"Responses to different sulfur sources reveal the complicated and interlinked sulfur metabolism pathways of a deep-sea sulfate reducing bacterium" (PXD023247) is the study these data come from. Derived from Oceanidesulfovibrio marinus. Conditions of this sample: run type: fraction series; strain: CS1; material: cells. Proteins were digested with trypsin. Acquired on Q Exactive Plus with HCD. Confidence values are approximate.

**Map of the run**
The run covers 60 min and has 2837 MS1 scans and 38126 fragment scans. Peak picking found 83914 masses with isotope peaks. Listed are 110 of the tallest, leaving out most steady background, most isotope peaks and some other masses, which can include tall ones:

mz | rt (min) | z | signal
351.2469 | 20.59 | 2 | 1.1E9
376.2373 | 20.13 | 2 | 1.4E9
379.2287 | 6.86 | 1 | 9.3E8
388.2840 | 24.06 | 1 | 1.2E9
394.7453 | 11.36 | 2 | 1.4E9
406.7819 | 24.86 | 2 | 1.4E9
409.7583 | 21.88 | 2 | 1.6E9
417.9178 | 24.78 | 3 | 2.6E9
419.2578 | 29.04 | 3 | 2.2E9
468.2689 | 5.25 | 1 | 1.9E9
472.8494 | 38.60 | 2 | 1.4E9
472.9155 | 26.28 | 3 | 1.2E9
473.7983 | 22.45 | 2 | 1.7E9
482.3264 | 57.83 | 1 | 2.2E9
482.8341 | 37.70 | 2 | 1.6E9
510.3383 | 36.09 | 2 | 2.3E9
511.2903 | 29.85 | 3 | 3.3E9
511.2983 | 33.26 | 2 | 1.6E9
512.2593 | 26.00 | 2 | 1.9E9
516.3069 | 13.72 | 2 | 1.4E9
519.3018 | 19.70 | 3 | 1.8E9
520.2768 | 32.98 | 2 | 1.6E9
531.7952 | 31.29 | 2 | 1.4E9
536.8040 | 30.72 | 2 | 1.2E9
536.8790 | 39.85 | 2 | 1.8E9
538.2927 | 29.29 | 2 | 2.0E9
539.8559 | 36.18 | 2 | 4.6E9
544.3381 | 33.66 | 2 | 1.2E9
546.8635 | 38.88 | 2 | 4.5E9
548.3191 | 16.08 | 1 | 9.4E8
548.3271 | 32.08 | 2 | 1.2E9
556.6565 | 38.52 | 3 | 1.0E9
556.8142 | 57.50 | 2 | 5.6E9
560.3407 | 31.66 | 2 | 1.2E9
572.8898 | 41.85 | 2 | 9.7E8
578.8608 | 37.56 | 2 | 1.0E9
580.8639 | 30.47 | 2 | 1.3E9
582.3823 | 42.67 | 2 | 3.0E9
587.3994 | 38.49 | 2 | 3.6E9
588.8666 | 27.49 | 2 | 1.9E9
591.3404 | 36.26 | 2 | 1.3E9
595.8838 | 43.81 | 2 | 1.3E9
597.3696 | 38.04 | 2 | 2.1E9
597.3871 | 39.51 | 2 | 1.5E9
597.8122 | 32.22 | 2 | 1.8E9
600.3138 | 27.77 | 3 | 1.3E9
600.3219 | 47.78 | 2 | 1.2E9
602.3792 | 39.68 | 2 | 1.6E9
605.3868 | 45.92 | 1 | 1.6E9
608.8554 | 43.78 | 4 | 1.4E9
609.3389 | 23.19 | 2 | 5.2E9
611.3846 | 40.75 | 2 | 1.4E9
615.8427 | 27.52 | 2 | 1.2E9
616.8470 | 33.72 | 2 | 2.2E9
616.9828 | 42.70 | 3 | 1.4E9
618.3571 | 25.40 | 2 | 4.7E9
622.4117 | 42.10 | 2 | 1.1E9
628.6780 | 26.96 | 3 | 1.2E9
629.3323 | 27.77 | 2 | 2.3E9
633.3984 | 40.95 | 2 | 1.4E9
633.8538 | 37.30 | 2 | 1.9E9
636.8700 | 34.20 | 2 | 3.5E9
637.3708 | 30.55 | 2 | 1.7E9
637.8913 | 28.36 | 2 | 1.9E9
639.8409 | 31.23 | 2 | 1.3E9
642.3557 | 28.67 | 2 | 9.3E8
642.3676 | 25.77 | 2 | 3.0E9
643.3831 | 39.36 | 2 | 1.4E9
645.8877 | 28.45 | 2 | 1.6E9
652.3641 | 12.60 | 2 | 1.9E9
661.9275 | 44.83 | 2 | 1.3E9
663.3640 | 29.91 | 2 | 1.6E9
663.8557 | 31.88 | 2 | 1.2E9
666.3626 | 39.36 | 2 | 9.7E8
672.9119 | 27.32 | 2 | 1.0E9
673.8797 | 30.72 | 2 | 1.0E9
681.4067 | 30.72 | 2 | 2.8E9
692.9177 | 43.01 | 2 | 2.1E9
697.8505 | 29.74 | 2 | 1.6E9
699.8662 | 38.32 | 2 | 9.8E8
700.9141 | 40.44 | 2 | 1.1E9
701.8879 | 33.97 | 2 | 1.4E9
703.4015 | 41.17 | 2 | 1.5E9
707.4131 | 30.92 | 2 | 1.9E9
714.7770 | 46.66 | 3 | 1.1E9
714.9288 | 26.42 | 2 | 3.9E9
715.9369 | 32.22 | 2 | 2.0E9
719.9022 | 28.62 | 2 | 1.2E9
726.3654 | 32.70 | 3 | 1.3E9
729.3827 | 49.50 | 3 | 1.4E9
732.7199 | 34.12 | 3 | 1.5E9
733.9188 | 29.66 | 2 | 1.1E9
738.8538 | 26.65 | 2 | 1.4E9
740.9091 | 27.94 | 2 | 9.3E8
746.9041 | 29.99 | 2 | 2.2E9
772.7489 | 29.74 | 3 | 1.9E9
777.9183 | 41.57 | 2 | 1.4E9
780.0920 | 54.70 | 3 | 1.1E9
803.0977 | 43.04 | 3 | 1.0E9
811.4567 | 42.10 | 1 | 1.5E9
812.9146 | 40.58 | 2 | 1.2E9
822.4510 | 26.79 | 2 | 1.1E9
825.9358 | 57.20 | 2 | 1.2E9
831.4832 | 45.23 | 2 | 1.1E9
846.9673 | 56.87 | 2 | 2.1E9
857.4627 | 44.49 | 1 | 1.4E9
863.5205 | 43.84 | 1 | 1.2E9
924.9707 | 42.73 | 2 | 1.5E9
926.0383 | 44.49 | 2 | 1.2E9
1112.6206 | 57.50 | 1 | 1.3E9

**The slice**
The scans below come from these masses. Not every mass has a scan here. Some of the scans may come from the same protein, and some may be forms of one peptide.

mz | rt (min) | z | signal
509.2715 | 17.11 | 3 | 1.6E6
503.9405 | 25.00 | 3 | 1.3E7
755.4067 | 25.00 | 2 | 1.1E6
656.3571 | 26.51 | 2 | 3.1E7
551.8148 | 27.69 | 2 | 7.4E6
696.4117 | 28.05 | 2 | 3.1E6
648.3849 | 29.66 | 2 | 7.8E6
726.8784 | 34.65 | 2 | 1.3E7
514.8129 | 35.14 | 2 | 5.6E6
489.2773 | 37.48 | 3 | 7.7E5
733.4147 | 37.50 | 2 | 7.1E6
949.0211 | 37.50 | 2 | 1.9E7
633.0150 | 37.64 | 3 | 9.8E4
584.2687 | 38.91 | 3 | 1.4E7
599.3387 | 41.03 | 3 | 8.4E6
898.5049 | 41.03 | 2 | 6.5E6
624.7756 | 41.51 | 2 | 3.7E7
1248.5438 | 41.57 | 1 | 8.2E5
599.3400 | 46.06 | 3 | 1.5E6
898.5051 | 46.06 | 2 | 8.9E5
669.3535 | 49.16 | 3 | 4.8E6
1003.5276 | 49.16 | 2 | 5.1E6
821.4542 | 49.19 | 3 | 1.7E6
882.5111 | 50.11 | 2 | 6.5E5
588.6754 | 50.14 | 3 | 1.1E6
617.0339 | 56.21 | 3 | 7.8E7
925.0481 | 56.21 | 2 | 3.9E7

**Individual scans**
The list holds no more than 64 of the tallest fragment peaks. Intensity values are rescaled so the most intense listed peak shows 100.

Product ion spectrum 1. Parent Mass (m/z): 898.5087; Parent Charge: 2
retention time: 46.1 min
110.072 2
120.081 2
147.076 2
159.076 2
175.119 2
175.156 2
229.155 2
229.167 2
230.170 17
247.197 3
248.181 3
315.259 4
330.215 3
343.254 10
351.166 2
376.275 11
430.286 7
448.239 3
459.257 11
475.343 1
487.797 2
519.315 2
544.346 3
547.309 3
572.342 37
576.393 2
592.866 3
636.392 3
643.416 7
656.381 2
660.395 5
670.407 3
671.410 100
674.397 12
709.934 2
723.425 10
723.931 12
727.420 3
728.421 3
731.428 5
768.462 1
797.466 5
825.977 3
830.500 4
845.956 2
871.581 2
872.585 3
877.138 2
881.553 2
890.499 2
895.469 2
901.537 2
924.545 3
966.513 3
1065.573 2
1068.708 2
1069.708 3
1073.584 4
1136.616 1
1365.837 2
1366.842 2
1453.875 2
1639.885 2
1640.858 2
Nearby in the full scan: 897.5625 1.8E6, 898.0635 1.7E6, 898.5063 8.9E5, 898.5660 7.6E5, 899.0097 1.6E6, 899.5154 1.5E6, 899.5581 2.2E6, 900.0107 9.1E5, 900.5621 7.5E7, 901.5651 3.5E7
Annotation:
376.275,y(1)
636.392,y(3)
723.425,y(4)
895.469,y(6)
966.513,y(7)
1065.573,y(8)
1136.616,y(9)
448.239,b(1)
547.309,b(2)
660.395,b(3)
731.428,b(4)
830.500,b(5)
901.537,b(6)
1073.584,b(8)
519.315,a(2)
230.170,tag ion
ID: [TMT6plex]-W[Dioxidation]VLAVAGDSPYK[TMT6plex] (0.90)

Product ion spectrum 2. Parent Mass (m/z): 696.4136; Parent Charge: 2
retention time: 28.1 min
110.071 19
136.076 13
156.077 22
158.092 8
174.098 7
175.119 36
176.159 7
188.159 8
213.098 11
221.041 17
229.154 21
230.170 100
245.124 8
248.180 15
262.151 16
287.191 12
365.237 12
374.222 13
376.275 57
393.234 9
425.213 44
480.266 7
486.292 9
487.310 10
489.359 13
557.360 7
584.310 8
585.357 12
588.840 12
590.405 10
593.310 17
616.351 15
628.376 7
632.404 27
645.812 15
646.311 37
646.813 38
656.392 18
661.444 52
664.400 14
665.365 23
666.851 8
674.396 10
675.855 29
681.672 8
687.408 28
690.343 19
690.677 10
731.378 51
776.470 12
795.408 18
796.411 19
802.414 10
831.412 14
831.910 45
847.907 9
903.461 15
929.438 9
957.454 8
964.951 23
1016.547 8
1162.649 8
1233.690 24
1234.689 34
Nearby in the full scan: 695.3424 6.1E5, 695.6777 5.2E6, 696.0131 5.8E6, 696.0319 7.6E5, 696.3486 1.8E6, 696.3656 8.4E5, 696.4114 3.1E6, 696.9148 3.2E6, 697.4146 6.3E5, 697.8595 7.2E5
Annotation:
376.275,y(1)
489.359,y(2)
590.405,y(3)
661.444,y(4)
776.470,y(5)
287.191,b(1)
374.222,b(2)
487.310,b(3)
616.351,b(4)
731.378,b(5)
802.414,b(6)
903.461,b(7)
1016.547,b(8)
687.408,prec-H2O 2+
230.170,tag ion
ID: [TMT6plex]-GSLQ[Deamidated]DATIK[TMT6plex] (0.99)

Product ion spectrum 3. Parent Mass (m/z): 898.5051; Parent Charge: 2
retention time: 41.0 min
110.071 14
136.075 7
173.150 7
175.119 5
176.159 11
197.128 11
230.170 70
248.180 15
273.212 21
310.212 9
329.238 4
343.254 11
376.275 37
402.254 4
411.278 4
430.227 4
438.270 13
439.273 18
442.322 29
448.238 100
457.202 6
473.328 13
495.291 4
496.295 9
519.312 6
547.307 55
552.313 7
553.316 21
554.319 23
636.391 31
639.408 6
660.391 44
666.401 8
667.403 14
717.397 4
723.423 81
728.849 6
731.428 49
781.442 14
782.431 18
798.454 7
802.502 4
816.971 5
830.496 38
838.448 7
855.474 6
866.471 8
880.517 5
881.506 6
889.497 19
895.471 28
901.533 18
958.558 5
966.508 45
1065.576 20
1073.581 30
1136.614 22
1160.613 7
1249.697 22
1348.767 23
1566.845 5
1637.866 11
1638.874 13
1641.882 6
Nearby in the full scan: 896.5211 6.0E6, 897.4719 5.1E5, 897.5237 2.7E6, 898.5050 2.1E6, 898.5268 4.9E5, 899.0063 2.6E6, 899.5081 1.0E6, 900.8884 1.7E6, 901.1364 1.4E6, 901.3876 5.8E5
Same precursor as scan 1, but 5 min earlier. The peaks in common include that scan's b(8), y(1), y(3), y(4), y(6), y(7), y(8) and y(9).
Annotation:
376.275,y(1)
636.391,y(3)
723.423,y(4)
838.448,y(5)
895.471,y(6)
966.508,y(7)
1065.576,y(8)
1136.614,y(9)
1249.697,y(10)
1348.767,y(11)
448.238,b(1)
547.307,b(2)
660.391,b(3)
731.428,b(4)
830.496,b(5)
901.533,b(6)
958.558,b(7)
1073.581,b(8)
1160.613,b(9)
519.312,a(2)
802.502,a(5)
889.497,prec-H2O 2+
136.075,imm(Y)
230.170,tag ion
ID: [TMT6plex]-W[Dioxidation]VLAVAGDSPYK[TMT6plex] (0.90)

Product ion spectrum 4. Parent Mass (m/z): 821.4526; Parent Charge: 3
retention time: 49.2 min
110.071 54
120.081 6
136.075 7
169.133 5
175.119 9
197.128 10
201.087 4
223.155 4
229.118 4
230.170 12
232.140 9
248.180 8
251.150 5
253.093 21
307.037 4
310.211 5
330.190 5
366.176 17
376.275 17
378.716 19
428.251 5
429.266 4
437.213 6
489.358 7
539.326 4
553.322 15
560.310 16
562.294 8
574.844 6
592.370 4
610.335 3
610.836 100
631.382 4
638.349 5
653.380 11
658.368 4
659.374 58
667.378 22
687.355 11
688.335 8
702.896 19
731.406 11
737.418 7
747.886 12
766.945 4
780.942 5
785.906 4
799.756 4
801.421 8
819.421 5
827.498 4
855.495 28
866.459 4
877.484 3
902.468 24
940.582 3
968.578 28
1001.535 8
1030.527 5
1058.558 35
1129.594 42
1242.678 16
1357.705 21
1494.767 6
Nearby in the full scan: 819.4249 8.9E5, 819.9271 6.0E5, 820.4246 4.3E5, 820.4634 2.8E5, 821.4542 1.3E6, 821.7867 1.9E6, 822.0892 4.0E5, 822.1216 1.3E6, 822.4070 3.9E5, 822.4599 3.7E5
Annotation:
175.119,y(1)
232.140,y(2)
688.335,y(6)
801.421,y(7)
902.468,y(8)
1001.535,y(9)
1058.558,y(10)
1129.594,y(11)
1242.678,y(12)
1357.705,y(13)
1494.767,y(14)
747.886,y(14) 2+
429.266,b(3)
560.310,b(4)
659.374,b(5)
855.495,b(7)
968.578,b(8)
553.322,b(9) 2+
610.836,b(10) 2+
667.378,b(11) 2+
702.896,b(12) 2+
731.406,b(13) 2+
780.942,b(14) 2+
658.368,b(11)-H2O 2+
631.382,a(5)
827.498,a(7)
940.582,a(8)
169.133,int. VP-CO
197.128,int. VP
223.155,int. LH-CO
229.118,int. DI
251.150,int. LH
253.093,int. HD
310.211,int. PVL
366.176,int. LHD
437.213,int. HDIA
562.294,int. PVLHD
110.071,imm(H)
230.170,tag ion
ID: [TMT6plex]-GAAMVPVLHDIAGVTIQAQEGR (0.99)

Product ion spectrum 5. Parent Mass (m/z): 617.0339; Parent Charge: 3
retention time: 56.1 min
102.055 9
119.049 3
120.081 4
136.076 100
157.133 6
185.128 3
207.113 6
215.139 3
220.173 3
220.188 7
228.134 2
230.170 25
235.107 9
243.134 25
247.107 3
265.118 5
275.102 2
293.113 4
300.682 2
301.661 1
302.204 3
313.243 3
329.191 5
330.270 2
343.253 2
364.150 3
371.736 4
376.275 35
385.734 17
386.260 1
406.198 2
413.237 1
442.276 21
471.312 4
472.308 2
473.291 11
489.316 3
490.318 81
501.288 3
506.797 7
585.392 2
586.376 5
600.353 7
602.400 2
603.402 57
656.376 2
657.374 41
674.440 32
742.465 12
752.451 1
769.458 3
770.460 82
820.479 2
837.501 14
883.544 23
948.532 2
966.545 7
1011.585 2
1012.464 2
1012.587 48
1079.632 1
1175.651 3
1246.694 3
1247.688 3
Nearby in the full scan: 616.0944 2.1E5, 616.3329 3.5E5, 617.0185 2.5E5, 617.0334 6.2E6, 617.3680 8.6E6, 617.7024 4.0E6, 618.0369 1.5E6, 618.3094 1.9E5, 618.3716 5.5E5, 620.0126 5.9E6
Annotation:
376.275,y(1)
490.318,y(2)
603.402,y(3)
302.204,y(3) 2+
674.440,y(4)
837.501,y(5)
966.545,y(6)
1079.632,y(7)
343.253,b(1)
471.312,b(3)
600.353,b(4)
657.374,b(5)
770.460,b(6)
883.544,b(7)
1012.587,b(8)
1175.651,b(9)
1246.694,b(10)
472.308,y(2)-H2O
473.291,y(2)-NH3
585.392,y(3)-H2O
586.376,y(3)-NH3
820.479,y(5)-NH3
948.532,y(6)-H2O
752.451,b(6)-H2O
742.465,a(6)
157.133,int. AL-CO
185.128,int. AL
207.113,int. YA-CO
215.139,int. IE-CO
228.134,int. LN
235.107,int. YA
243.134,int. IE
265.118,int. EY-CO
275.102,int. EY-H2O
293.113,int. EY
364.150,int. EYA
406.198,int. IEY
413.237,int. EGII
102.055,imm(E)
136.076,imm(Y)
230.170,tag ion
1247.688,b(10) isotope
ID: [TMT6plex]-LGAEGIIEYALNK[TMT6plex] (0.99)

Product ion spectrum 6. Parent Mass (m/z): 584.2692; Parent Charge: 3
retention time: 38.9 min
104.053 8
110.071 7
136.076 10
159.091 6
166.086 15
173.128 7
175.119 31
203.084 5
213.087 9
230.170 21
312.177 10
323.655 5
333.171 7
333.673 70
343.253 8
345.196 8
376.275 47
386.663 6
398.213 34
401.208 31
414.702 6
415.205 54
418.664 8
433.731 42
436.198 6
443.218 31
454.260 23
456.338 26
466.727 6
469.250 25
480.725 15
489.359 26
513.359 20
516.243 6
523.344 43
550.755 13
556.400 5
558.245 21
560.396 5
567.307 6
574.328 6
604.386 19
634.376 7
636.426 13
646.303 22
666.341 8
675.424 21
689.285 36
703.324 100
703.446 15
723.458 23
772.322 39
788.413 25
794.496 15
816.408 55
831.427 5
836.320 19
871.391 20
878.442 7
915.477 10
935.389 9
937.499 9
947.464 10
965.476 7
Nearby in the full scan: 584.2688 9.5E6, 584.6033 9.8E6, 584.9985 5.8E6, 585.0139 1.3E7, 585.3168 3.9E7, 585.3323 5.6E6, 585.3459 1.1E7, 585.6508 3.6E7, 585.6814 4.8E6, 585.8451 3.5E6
Annotation:
175.119,y(1)
312.177,y(2)
443.218,y(3)
558.245,y(4)
689.285,y(5)
836.320,y(6)
418.664,y(6) 2+
935.389,y(7)
345.196,b(1)
646.303,b(3)
703.324,b(4)
816.408,b(5)
915.477,b(6)
772.322,y(6)-CH4SO
386.663,y(6)-CH4SO 2+
871.391,y(7)-CH4SO
788.413,a(5)
104.053,imm(M)
110.071,imm(H)
159.091,imm(W)
230.170,tag ion
ID: [TMT6plex]-DWDGIVM[Oxidation]MDMHR (0.95)

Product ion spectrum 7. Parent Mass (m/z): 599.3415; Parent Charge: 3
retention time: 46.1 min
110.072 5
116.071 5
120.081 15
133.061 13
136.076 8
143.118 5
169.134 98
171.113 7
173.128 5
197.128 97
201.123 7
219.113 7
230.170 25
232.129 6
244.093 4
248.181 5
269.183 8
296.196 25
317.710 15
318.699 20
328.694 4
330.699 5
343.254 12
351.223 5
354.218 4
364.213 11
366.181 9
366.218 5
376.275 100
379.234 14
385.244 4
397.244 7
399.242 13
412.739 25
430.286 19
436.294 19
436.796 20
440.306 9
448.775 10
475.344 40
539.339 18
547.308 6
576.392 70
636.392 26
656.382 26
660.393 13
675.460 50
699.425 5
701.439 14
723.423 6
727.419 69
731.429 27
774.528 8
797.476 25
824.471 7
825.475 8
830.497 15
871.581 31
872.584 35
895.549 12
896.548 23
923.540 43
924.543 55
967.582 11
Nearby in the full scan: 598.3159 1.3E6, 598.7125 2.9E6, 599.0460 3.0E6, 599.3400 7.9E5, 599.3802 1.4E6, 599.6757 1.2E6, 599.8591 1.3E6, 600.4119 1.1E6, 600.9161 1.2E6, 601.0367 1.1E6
Same neutral mass as scan 1, in a different charge state and at about the same time. The peaks in common include scan 1's b(2), b(3), b(4), b(5), y(1), y(3) and y(4).
Annotation:
376.275,y(1)
539.339,y(2)
636.392,y(3)
318.699,y(3) 2+
723.423,y(4)
547.308,b(2)
660.393,b(3)
731.429,b(4)
830.497,b(5)
136.076,imm(Y)
230.170,tag ion
ID: [TMT6plex]-W[Dioxidation]VLAVAGDSPYK[TMT6plex] (0.90)

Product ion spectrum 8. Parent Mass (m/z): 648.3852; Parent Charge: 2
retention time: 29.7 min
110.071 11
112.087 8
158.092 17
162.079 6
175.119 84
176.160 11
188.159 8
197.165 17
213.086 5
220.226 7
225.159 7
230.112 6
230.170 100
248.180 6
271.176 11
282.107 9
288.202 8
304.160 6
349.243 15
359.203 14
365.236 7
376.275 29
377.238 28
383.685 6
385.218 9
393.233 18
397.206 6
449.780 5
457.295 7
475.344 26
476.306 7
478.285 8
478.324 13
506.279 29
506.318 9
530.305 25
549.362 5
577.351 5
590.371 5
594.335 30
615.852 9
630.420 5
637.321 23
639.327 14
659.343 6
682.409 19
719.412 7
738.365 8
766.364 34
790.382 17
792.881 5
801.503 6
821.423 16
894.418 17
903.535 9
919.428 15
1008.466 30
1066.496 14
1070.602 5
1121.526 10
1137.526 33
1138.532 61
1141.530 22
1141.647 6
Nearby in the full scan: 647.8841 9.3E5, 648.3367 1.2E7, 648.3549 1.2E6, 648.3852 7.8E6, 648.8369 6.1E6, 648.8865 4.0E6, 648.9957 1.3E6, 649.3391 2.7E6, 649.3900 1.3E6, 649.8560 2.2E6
Annotation:
376.275,y(1)
475.344,y(2)
590.371,y(3)
719.412,y(4)
903.535,y(6)
393.233,b(1)
506.318,b(2)
577.351,b(3)
821.423,b(5)
365.236,a(1)
478.324,a(2)
549.362,a(3)
230.170,tag ion
ID: [TMT6plex]-YLAEDVK[TMT6plex] (0.80); or something unlisted (0.20)

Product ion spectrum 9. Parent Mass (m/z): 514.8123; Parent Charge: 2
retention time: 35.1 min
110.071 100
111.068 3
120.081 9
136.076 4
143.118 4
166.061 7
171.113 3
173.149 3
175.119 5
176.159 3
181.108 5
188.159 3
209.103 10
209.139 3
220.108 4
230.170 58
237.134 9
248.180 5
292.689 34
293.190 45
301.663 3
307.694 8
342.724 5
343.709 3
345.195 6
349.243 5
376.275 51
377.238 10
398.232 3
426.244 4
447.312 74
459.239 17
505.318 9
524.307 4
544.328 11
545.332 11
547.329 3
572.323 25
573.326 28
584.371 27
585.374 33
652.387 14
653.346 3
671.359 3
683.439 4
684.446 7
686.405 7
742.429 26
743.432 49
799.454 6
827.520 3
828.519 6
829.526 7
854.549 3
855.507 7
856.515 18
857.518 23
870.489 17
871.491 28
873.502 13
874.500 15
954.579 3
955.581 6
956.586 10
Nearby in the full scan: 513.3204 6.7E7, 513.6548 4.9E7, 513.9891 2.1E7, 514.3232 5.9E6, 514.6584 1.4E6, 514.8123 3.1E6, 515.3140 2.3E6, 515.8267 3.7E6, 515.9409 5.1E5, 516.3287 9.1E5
Annotation: none made
ID: no peptide assigned
Part of the spectrum fits: [TMT6plex]-DNIIGIVHAK[TMT6plex] (3+, m/z 513.32): y(1) 376.275, y(2) 447.312, b(2) 459.239, b(3) 572.323, y(3) 584.371, y(4) 683.439, b(5) 742.429, b(7) 954.579

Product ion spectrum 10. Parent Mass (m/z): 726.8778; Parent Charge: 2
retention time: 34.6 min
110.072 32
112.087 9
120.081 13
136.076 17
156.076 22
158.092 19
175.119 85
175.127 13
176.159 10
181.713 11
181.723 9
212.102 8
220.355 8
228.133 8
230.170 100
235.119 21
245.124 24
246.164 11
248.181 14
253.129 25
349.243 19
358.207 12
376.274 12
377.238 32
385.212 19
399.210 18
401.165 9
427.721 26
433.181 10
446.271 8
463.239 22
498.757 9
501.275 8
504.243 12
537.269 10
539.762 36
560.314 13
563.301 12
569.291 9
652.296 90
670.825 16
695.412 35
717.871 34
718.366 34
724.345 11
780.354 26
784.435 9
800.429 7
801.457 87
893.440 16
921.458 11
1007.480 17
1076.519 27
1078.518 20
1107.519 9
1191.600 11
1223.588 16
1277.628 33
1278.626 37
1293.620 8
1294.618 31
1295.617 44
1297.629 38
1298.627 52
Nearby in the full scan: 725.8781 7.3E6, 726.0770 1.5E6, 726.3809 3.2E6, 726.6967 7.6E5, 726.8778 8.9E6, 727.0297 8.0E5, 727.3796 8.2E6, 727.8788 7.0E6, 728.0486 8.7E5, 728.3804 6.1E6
Annotation:
175.119,y(1)
446.271,y(4)
560.314,y(5)
801.457,y(7)
1076.519,y(9)
377.238,b(1)
537.269,b(2)
652.296,b(3)
780.354,b(4)
893.440,b(5)
1007.480,b(6)
1078.518,b(7)
1191.600,b(8)
1278.626,b(9)
158.092,y(1)-NH3
245.124,y(2)-NH3
358.207,y(3)-NH3
784.435,y(7)-NH3
349.243,a(1)
717.871,prec-H2O 2+
718.366,prec-NH3 2+
228.133,int. LN
112.087,imm(R-NH3)
120.081,imm(F)
230.170,tag ion
ID: [TMT6plex]-FC[Carbamidomethyl]DQLNALSR (0.99)

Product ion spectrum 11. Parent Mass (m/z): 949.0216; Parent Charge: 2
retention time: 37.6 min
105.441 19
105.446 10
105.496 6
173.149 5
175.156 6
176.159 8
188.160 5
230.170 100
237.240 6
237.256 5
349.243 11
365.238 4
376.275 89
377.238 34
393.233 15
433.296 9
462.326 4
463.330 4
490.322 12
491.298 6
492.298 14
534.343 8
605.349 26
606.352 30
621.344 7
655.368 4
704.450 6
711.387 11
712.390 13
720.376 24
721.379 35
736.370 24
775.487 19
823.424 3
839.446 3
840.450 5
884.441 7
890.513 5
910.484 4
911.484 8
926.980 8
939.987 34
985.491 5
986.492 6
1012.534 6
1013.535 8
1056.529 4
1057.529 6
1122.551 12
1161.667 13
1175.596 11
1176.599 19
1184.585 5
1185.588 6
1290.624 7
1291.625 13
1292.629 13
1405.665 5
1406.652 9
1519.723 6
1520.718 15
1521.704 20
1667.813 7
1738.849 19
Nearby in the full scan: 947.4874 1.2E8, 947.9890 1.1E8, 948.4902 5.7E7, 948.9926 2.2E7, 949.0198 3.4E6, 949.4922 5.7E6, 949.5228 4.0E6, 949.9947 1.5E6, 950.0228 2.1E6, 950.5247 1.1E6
Annotation:
376.275,y(1)
433.296,y(2)
534.343,y(3)
704.450,y(5)
775.487,y(6)
890.513,y(7)
1161.667,y(10)
393.233,b(1)
492.298,b(2)
621.344,b(3)
736.370,b(4)
1122.551,b(8)
365.238,a(1)
230.170,tag ion
ID: [TMT6plex]-YVEDGTLDAGLTGK[TMT6plex] (0.99)
Apparently also in the isolation window: [TMT6plex]-FIDDYTAQGYDK[TMT6plex] (2+, m/z 947.49): b(2) 490.322, y(2) 491.298, b(3) 605.349, y(4) 711.387, b(4) 720.376, y(5) 839.446, y(6) 910.484

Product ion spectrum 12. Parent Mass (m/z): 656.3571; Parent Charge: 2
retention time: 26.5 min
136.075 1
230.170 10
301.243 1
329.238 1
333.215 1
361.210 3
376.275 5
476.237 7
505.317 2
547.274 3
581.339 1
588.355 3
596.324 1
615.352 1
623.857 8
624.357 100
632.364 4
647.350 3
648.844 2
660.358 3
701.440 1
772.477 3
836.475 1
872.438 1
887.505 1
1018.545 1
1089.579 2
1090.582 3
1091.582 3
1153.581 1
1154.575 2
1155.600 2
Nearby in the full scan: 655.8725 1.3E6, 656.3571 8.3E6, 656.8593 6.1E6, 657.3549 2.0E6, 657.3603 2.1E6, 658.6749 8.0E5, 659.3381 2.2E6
Annotation:
376.275,y(1)
505.317,y(2)
836.475,y(5)
361.210,b(1)
476.237,b(2)
547.274,b(3)
660.358,b(4)
588.355,y(3)-CH4SO
701.440,y(4)-CH4SO
772.477,y(5)-CH4SO
887.505,y(6)-CH4SO
872.438,b(6)-CH4SO
333.215,a(1)
632.364,a(4)
624.357,prec-CH4SO 2+
647.350,prec-H2O 2+
230.170,tag ion
ID: [TMT6plex]-MDAIM[Oxidation]EK[TMT6plex] (0.99)

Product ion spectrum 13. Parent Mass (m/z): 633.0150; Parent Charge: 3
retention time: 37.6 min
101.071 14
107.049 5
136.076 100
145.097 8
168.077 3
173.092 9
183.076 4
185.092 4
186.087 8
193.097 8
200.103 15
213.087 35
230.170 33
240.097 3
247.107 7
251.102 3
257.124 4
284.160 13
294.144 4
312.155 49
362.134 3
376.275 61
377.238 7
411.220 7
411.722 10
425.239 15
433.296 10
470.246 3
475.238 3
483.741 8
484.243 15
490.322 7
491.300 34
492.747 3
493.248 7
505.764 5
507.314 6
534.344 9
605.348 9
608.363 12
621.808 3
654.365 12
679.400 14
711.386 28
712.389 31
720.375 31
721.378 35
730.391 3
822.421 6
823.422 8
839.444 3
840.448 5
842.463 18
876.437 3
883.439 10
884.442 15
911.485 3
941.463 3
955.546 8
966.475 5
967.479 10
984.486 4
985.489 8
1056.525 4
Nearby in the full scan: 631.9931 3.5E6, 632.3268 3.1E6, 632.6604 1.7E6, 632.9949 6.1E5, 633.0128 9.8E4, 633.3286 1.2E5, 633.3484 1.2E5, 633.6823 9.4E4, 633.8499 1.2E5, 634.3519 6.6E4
Same neutral mass as scan 11, in a different charge state and at about the same time. The peaks in common include that scan's y(1), y(2) and y(3).
Annotation:
376.275,y(1)
433.296,y(2)
534.344,y(3)
876.437,b(6)-H2O
136.076,imm(Y)
230.170,tag ion
ID: [TMT6plex]-YVEDGTLDAGLTGK[TMT6plex] (0.60); or something unlisted (0.40)
Apparently also in the isolation window: [TMT6plex]-FIDDYTAQGYDK[TMT6plex] (3+, m/z 631.99): b(2) 490.322, y(2) 491.300, b(3) 605.348, y(3) 654.365, y(4) 711.386, b(4) 720.375, y(5) 839.444, b(5) 883.439, b(6) 984.486

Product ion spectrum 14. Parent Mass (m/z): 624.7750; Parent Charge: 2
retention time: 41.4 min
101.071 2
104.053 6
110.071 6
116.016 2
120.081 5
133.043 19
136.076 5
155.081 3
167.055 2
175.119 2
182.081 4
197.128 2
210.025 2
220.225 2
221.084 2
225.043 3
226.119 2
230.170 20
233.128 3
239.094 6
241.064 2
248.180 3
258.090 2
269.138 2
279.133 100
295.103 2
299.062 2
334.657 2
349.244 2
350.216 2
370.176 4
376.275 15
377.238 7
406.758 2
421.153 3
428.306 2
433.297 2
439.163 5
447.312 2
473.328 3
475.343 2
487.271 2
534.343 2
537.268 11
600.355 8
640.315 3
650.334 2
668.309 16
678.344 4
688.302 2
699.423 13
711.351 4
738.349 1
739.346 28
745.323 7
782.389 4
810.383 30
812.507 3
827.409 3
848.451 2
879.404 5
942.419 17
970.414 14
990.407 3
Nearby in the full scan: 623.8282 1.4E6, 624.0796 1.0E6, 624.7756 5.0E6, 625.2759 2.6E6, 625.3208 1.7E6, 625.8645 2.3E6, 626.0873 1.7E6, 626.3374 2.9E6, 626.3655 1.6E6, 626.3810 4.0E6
Annotation:
182.081,y(1)
279.133,y(2)
439.163,y(3)
377.238,b(1)
537.268,b(2)
668.309,b(3)
739.346,b(4)
810.383,b(5)
970.414,b(6)
421.153,y(3)-H2O
349.244,a(1)
640.315,a(3)
711.351,a(4)
782.389,a(5)
942.419,a(6)
258.090,int. C[Carbamidomethyl]P
104.053,imm(M)
120.081,imm(F)
133.043,imm(C(cam))
136.076,imm(Y)
230.170,tag ion
ID: [TMT6plex]-FC[Carbamidomethyl]MAAC[Carbamidomethyl]PY (0.99)

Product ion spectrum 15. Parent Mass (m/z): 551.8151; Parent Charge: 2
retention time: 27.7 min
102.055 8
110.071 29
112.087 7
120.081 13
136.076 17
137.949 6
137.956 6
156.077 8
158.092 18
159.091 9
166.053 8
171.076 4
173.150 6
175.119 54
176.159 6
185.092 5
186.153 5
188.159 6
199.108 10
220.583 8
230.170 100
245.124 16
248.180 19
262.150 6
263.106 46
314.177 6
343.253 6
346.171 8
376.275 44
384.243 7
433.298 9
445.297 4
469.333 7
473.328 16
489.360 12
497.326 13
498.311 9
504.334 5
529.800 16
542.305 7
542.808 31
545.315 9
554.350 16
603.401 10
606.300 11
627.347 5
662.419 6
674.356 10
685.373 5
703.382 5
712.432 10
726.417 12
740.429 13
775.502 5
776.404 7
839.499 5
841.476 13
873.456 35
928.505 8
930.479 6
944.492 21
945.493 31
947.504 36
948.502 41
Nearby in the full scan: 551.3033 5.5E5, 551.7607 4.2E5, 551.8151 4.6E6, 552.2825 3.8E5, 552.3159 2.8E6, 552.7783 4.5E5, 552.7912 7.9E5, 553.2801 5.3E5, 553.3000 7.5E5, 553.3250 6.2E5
Annotation:
175.119,y(1)
262.150,y(2)
606.300,y(5)
776.404,y(7)
384.243,b(2)
497.326,b(3)
554.350,b(4)
740.429,b(5)
841.476,b(6)
928.505,b(7)
158.092,y(1)-NH3
245.124,y(2)-NH3
346.171,y(3)-NH3
469.333,a(3)
712.432,a(5)
542.808,prec-H2O 2+
112.087,imm(R-NH3)
159.091,imm(W)
230.170,tag ion
ID: [TMT6plex]-PGIGWTSR (0.99)

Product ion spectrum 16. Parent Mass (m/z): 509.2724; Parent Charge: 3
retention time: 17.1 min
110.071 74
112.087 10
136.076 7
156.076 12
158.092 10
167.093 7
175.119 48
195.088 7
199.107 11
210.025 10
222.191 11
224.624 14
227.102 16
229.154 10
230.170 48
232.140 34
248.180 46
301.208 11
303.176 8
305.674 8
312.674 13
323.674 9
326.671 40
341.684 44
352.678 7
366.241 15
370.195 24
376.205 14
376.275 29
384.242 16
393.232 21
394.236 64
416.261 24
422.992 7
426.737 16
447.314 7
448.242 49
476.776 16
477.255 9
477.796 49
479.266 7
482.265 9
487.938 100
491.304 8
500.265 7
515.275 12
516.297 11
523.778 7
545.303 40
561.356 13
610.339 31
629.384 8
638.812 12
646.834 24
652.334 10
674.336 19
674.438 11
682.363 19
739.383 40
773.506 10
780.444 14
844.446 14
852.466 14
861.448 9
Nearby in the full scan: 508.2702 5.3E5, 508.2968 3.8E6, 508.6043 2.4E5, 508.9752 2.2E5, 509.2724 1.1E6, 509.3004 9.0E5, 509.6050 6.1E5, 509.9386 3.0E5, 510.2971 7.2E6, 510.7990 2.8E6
Annotation:
175.119,y(1)
303.176,y(2)
416.261,y(3)
682.363,y(5)
341.684,y(5) 2+
739.383,y(6)
370.195,y(6) 2+
852.466,y(7)
426.737,y(7) 2+
301.208,b(1)
448.242,b(2)
674.336,b(4)
844.446,b(6)
158.092,y(1)-NH3
384.242,b(2)-CH4SO
610.339,b(4)-CH4SO
780.444,b(6)-CH4SO
487.938,prec-CH4SO 3+
110.071,imm(H)
112.087,imm(R-NH3)
230.170,tag ion
ID: [TMT6plex]-AM[Oxidation]PELGHEIQR (0.99)

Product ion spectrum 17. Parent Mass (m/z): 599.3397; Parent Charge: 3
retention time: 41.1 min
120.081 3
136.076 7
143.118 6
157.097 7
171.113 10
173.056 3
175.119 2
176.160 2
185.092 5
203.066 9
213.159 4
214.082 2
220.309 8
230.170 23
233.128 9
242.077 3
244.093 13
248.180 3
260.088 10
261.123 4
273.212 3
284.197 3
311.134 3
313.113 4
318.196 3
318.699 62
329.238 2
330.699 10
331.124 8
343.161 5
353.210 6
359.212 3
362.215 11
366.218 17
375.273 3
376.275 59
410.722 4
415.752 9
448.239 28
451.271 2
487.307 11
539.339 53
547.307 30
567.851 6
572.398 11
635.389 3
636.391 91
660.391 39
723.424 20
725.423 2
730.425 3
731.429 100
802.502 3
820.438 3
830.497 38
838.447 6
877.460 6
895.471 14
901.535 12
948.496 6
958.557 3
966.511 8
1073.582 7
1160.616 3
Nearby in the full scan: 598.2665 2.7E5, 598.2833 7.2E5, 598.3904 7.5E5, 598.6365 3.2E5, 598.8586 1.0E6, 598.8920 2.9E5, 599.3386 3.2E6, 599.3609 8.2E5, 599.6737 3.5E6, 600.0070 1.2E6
Same neutral mass as scan 3, at another charge and at about the same time. Recurring here: scan 3's b(8), b(9), y(1), y(3), y(4), y(5), y(6) and y(7).
Annotation:
376.275,y(1)
539.339,y(2)
636.391,y(3)
318.699,y(3) 2+
723.424,y(4)
362.215,y(4) 2+
838.447,y(5)
895.471,y(6)
966.511,y(7)
448.239,b(1)
547.307,b(2)
660.391,b(3)
731.429,b(4)
830.497,b(5)
901.535,b(6)
958.557,b(7)
1073.582,b(8)
1160.616,b(9)
353.210,y(4)-H2O 2+
820.438,y(5)-H2O
410.722,y(5)-H2O 2+
877.460,y(6)-H2O
948.496,y(7)-H2O
802.502,a(5)
143.118,int. AV-CO
157.097,int. SP-CO
171.113,int. AV
173.056,int. GD
185.092,int. SP
203.066,int. DS
213.159,int. VL
233.128,int. PY-CO
242.077,int. GDS-H2O
244.093,int. AGD
260.088,int. GDS
261.123,int. PY
284.197,int. VLA
331.124,int. AGDS
343.161,int. VAGD
136.076,imm(Y)
230.170,tag ion
ID: [TMT6plex]-W[Dioxidation]VLAVAGDSPYK[TMT6plex] (0.90)

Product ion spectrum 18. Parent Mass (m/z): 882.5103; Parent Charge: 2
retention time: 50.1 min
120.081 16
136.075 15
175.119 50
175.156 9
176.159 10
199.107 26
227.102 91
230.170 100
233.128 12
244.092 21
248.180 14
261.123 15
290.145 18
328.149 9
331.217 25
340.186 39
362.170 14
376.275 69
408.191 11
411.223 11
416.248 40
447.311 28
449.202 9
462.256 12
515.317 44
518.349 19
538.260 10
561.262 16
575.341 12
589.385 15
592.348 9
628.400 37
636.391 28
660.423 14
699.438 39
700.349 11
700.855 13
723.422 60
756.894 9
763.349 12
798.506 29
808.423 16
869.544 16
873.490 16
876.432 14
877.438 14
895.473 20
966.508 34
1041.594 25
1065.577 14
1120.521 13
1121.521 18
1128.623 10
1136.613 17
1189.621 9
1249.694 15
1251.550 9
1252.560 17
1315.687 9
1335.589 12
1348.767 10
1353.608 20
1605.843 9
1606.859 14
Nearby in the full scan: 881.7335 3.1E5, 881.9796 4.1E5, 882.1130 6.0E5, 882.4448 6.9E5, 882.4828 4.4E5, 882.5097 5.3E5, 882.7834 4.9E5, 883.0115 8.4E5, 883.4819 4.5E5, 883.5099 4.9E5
Relative to scan 3, the neutral mass is about 31.99 Da lighter. Shared peaks include that scan's y(3), y(4), y(6), y(7), y(8), y(9), y(10) and y(11). Moved by the same mass: that scan's b(1) to 416.248, b(2) to 515.317, b(3) to 628.400, b(4) to 699.438, b(5) to 798.506.
Annotation:
376.275,y(1)
636.391,y(3)
723.422,y(4)
895.473,y(6)
966.508,y(7)
1065.577,y(8)
1136.613,y(9)
1249.694,y(10)
1348.767,y(11)
416.248,b(1)
515.317,b(2)
628.400,b(3)
699.438,b(4)
798.506,b(5)
869.544,b(6)
1041.594,b(8)
1128.623,b(9)
244.092,int. AGD
136.075,imm(Y)
230.170,tag ion
ID: [TMT6plex]-WVLAVAGDSPYK[TMT6plex] (0.99)

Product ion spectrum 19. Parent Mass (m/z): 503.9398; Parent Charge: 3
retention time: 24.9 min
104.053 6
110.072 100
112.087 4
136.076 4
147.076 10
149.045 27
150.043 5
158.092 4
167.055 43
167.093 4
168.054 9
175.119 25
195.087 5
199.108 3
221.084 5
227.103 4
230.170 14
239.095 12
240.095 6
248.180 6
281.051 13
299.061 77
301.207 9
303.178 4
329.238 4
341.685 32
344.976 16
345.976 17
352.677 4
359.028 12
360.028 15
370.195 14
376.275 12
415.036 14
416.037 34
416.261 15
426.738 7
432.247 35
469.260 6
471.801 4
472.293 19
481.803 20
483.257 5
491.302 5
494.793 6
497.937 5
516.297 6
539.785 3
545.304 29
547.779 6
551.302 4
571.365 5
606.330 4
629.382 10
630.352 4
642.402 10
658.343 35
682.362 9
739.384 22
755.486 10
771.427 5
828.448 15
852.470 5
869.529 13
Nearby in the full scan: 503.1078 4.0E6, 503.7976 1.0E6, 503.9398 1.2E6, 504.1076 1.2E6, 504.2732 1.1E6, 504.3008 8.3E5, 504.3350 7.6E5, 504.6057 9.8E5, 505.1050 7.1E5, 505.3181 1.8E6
Against scan 16, the neutral mass is about 16.00 Da lighter. Recurring here: scan 16's y(2), y(3), y(5), y(5) 2+, y(6), y(6) 2+, y(7) and y(7) 2+. Shifted by that mass: scan 16's b(2) to 432.247, b(4) to 658.343, b(6) to 828.448.
Annotation:
175.119,y(1)
303.178,y(2)
416.261,y(3)
545.304,y(4)
682.362,y(5)
341.685,y(5) 2+
739.384,y(6)
370.195,y(6) 2+
852.470,y(7)
426.738,y(7) 2+
539.785,y(9) 2+
301.207,b(1)
432.247,b(2)
658.343,b(4)
771.427,b(5)
828.448,b(6)
483.257,b(7) 2+
547.779,b(8) 2+
158.092,y(1)-NH3
630.352,a(4)
497.937,prec-H2O 3+
167.093,int. GH-CO
195.087,int. GH
199.108,int. PE-CO
227.103,int. PE
104.053,imm(M)
110.072,imm(H)
112.087,imm(R-NH3)
230.170,tag ion
ID: [TMT6plex]-AMPELGHEIQR (0.99)

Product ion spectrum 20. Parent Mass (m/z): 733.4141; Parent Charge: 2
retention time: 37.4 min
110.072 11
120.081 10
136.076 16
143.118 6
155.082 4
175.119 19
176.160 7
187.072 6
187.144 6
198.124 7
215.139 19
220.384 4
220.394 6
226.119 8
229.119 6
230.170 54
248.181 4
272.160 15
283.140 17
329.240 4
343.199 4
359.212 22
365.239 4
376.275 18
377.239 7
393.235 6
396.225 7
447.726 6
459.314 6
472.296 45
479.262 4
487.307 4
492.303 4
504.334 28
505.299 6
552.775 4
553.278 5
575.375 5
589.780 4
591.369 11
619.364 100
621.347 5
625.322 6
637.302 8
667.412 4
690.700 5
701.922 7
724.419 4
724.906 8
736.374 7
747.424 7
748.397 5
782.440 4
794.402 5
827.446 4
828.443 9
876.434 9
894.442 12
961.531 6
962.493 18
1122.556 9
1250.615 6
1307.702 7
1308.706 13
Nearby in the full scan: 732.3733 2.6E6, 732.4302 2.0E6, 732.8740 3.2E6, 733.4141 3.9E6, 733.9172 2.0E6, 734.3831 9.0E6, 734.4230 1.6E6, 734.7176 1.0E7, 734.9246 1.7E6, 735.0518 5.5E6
Annotation:
376.275,y(1)
504.334,y(2)
619.364,y(3)
961.531,y(6)
377.239,b(1)
505.299,b(2)
748.397,b(4)
962.493,b(6)
487.307,y(2)-NH3
724.906,prec-NH3 2+
120.081,imm(F)
230.170,tag ion
ID: [TMT6plex]-FQGWVDQK[TMT6plex] (0.99)

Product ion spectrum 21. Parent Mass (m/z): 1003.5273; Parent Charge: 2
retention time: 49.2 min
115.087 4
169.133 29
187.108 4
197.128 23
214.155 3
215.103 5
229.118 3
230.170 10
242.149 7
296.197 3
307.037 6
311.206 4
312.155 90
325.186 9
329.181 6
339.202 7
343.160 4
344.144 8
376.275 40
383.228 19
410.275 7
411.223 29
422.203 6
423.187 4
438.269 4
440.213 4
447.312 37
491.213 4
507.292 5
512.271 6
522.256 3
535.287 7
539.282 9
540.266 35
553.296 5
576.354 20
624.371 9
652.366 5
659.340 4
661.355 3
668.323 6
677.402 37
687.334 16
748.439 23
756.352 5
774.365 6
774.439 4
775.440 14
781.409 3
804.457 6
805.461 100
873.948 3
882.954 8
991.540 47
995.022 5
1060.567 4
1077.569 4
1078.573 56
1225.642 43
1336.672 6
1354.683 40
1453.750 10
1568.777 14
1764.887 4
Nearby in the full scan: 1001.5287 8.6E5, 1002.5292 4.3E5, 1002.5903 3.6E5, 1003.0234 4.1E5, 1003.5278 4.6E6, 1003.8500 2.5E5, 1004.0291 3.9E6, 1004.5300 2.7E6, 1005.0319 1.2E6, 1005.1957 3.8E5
Annotation:
376.275,y(1)
447.312,y(2)
576.354,y(3)
677.402,y(4)
748.439,y(5)
805.461,y(6)
991.540,y(7)
1078.573,y(8)
1225.642,y(9)
1354.683,y(10)
1453.750,y(11)
1568.777,y(12)
1764.887,y(14)
882.954,y(14) 2+
242.149,b(3)
339.202,b(4)
438.269,b(5)
553.296,b(6)
652.366,b(7)
781.409,b(8)
1060.567,y(8)-H2O
1336.672,y(10)-H2O
873.948,y(14)-H2O 2+
535.287,b(6)-H2O
214.155,a(3)
311.206,a(4)
410.275,a(5)
624.371,a(7)
169.133,int. PV-CO
187.108,int. VD-CO
197.128,int. PV
215.103,int. VD
229.118,int. VE
312.155,int. PVD
344.144,int. DVE
411.223,int. PVDV
491.213,int. DVEF
540.266,int. PVDVE
687.334,int. PVDVEF
230.170,tag ion
ID: AGIPVDVEFSWGATEAK[TMT6plex] (0.99)

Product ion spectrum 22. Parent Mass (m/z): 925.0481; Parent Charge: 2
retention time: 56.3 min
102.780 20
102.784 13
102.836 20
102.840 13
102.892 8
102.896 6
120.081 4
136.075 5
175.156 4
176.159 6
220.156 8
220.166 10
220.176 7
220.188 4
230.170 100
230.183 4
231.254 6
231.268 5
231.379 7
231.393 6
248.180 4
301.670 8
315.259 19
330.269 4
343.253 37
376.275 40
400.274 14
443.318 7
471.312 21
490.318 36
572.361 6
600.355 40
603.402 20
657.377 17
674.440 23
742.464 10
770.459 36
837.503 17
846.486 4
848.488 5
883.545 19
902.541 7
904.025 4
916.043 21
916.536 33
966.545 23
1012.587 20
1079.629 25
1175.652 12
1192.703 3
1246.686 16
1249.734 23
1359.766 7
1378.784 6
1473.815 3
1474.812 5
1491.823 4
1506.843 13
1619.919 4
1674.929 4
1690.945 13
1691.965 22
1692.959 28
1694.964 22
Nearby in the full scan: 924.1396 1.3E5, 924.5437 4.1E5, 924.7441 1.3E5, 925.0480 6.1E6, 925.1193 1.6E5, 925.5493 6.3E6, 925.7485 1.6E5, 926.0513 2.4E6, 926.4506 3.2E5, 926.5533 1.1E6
Same neutral mass as scan 5, in a different charge state and at about the same time. Recurring here: that scan's b(10), y(1), y(2), y(3), y(4), y(5), y(6) and y(7).
Annotation:
376.275,y(1)
490.318,y(2)
603.402,y(3)
674.440,y(4)
837.503,y(5)
966.545,y(6)
1079.629,y(7)
1192.703,y(8)
1249.734,y(9)
1378.784,y(10)
1506.843,y(12)
343.253,b(1)
400.274,b(2)
471.312,b(3)
600.355,b(4)
657.377,b(5)
770.459,b(6)
883.545,b(7)
1012.587,b(8)
1175.652,b(9)
1246.686,b(10)
1359.766,b(11)
1473.815,b(12)
315.259,a(1)
443.318,a(3)
572.361,a(4)
742.464,a(6)
916.043,prec-H2O 2+
916.536,prec-NH3 2+
136.075,imm(Y)
230.170,tag ion
1474.812,b(12) isotope
ID: [TMT6plex]-LGAEGIIEYALNK[TMT6plex] (0.99)

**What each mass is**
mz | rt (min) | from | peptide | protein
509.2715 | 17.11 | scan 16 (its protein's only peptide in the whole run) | [TMT6plex]-AM[Oxidation]PELGHEIQR | secF (rests on one peptide)
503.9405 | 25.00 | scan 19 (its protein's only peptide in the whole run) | [TMT6plex]-AMPELGHEIQR | secF (rests on one peptide)
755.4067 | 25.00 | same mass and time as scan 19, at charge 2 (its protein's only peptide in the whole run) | [TMT6plex]-AMPELGHEIQR | secF (rests on one peptide)
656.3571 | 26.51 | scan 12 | [TMT6plex]-MDAIM[Oxidation]EK[TMT6plex] | hisG
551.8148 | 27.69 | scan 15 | [TMT6plex]-PGIGWTSR | Peptidoglycan binding domain-containing protein (A0ABX6NE79)
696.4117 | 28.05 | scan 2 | [TMT6plex]-GSLQ[Deamidated]DATIK[TMT6plex] | hisG
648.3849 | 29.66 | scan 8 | [TMT6plex]-YLAEDVK[TMT6plex] (uncertain) | 4Fe-4S dicluster domain-containing protein (A0ABX6NLN1), if the peptide is right
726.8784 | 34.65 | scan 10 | [TMT6plex]-FC[Carbamidomethyl]DQLNALSR | Peptidoglycan binding domain-containing protein (A0ABX6NE79)
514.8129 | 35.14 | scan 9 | unknown | -
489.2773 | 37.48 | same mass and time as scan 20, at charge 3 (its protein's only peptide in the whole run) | [TMT6plex]-FQGWVDQK[TMT6plex] | Mechanosensitive ion channel (A0ABX6NEW4) (rests on one peptide)
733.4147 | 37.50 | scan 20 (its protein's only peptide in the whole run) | [TMT6plex]-FQGWVDQK[TMT6plex] | Mechanosensitive ion channel (A0ABX6NEW4) (rests on one peptide)
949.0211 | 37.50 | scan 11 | [TMT6plex]-YVEDGTLDAGLTGK[TMT6plex] | hisG
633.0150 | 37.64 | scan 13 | [TMT6plex]-YVEDGTLDAGLTGK[TMT6plex] (uncertain) | hisG, if the peptide is right
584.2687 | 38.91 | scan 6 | [TMT6plex]-DWDGIVM[Oxidation]MDMHR | 4Fe-4S dicluster domain-containing protein (A0ABX6NLN1)
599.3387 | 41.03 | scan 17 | [TMT6plex]-W[Dioxidation]VLAVAGDSPYK[TMT6plex] | hisG
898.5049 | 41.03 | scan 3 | [TMT6plex]-W[Dioxidation]VLAVAGDSPYK[TMT6plex] | hisG
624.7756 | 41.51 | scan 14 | [TMT6plex]-FC[Carbamidomethyl]MAAC[Carbamidomethyl]PY | 4Fe-4S dicluster domain-containing protein (A0ABX6NLN1)
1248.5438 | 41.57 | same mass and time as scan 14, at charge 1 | [TMT6plex]-FC[Carbamidomethyl]MAAC[Carbamidomethyl]PY | 4Fe-4S dicluster domain-containing protein (A0ABX6NLN1)
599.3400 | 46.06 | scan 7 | [TMT6plex]-W[Dioxidation]VLAVAGDSPYK[TMT6plex] | hisG
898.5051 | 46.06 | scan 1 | [TMT6plex]-W[Dioxidation]VLAVAGDSPYK[TMT6plex] | hisG
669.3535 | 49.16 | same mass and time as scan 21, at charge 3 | AGIPVDVEFSWGATEAK[TMT6plex] | hisG
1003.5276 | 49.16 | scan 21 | AGIPVDVEFSWGATEAK[TMT6plex] | hisG
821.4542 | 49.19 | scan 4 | [TMT6plex]-GAAMVPVLHDIAGVTIQAQEGR | Peptidoglycan binding domain-containing protein (A0ABX6NE79)
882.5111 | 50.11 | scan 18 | [TMT6plex]-WVLAVAGDSPYK[TMT6plex] | hisG
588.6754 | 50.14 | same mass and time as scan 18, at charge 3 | [TMT6plex]-WVLAVAGDSPYK[TMT6plex] | hisG
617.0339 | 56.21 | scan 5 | [TMT6plex]-LGAEGIIEYALNK[TMT6plex] | hisG
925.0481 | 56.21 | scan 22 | [TMT6plex]-LGAEGIIEYALNK[TMT6plex] | hisG

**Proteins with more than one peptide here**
- Scans 1, 2, 3, 5, 7, 11, 12, 17, 18, 21 and 22: 6 peptides of ATP phosphoribosyltransferase (hisG, A0A6P1ZJL5). These scans cover residues 14-22, 60-73, 101-112, 137-153, 234-240 and 279-291 of its 293 residues. Scan 13 may belong here too.
- Scans 4, 10 and 15: 3 peptides of Peptidoglycan binding domain-containing protein (E8L03_08195, A0ABX6NE79). These scans cover residues 155-162, 434-455 and 646-655 of its 670 residues.
- Scans 6 and 14: 2 peptides of 4Fe-4S dicluster domain-containing protein (E8L03_20395, A0ABX6NLN1). These scans cover residues 149-160 and 166-173 of its 266 residues. Scan 8 may belong here too.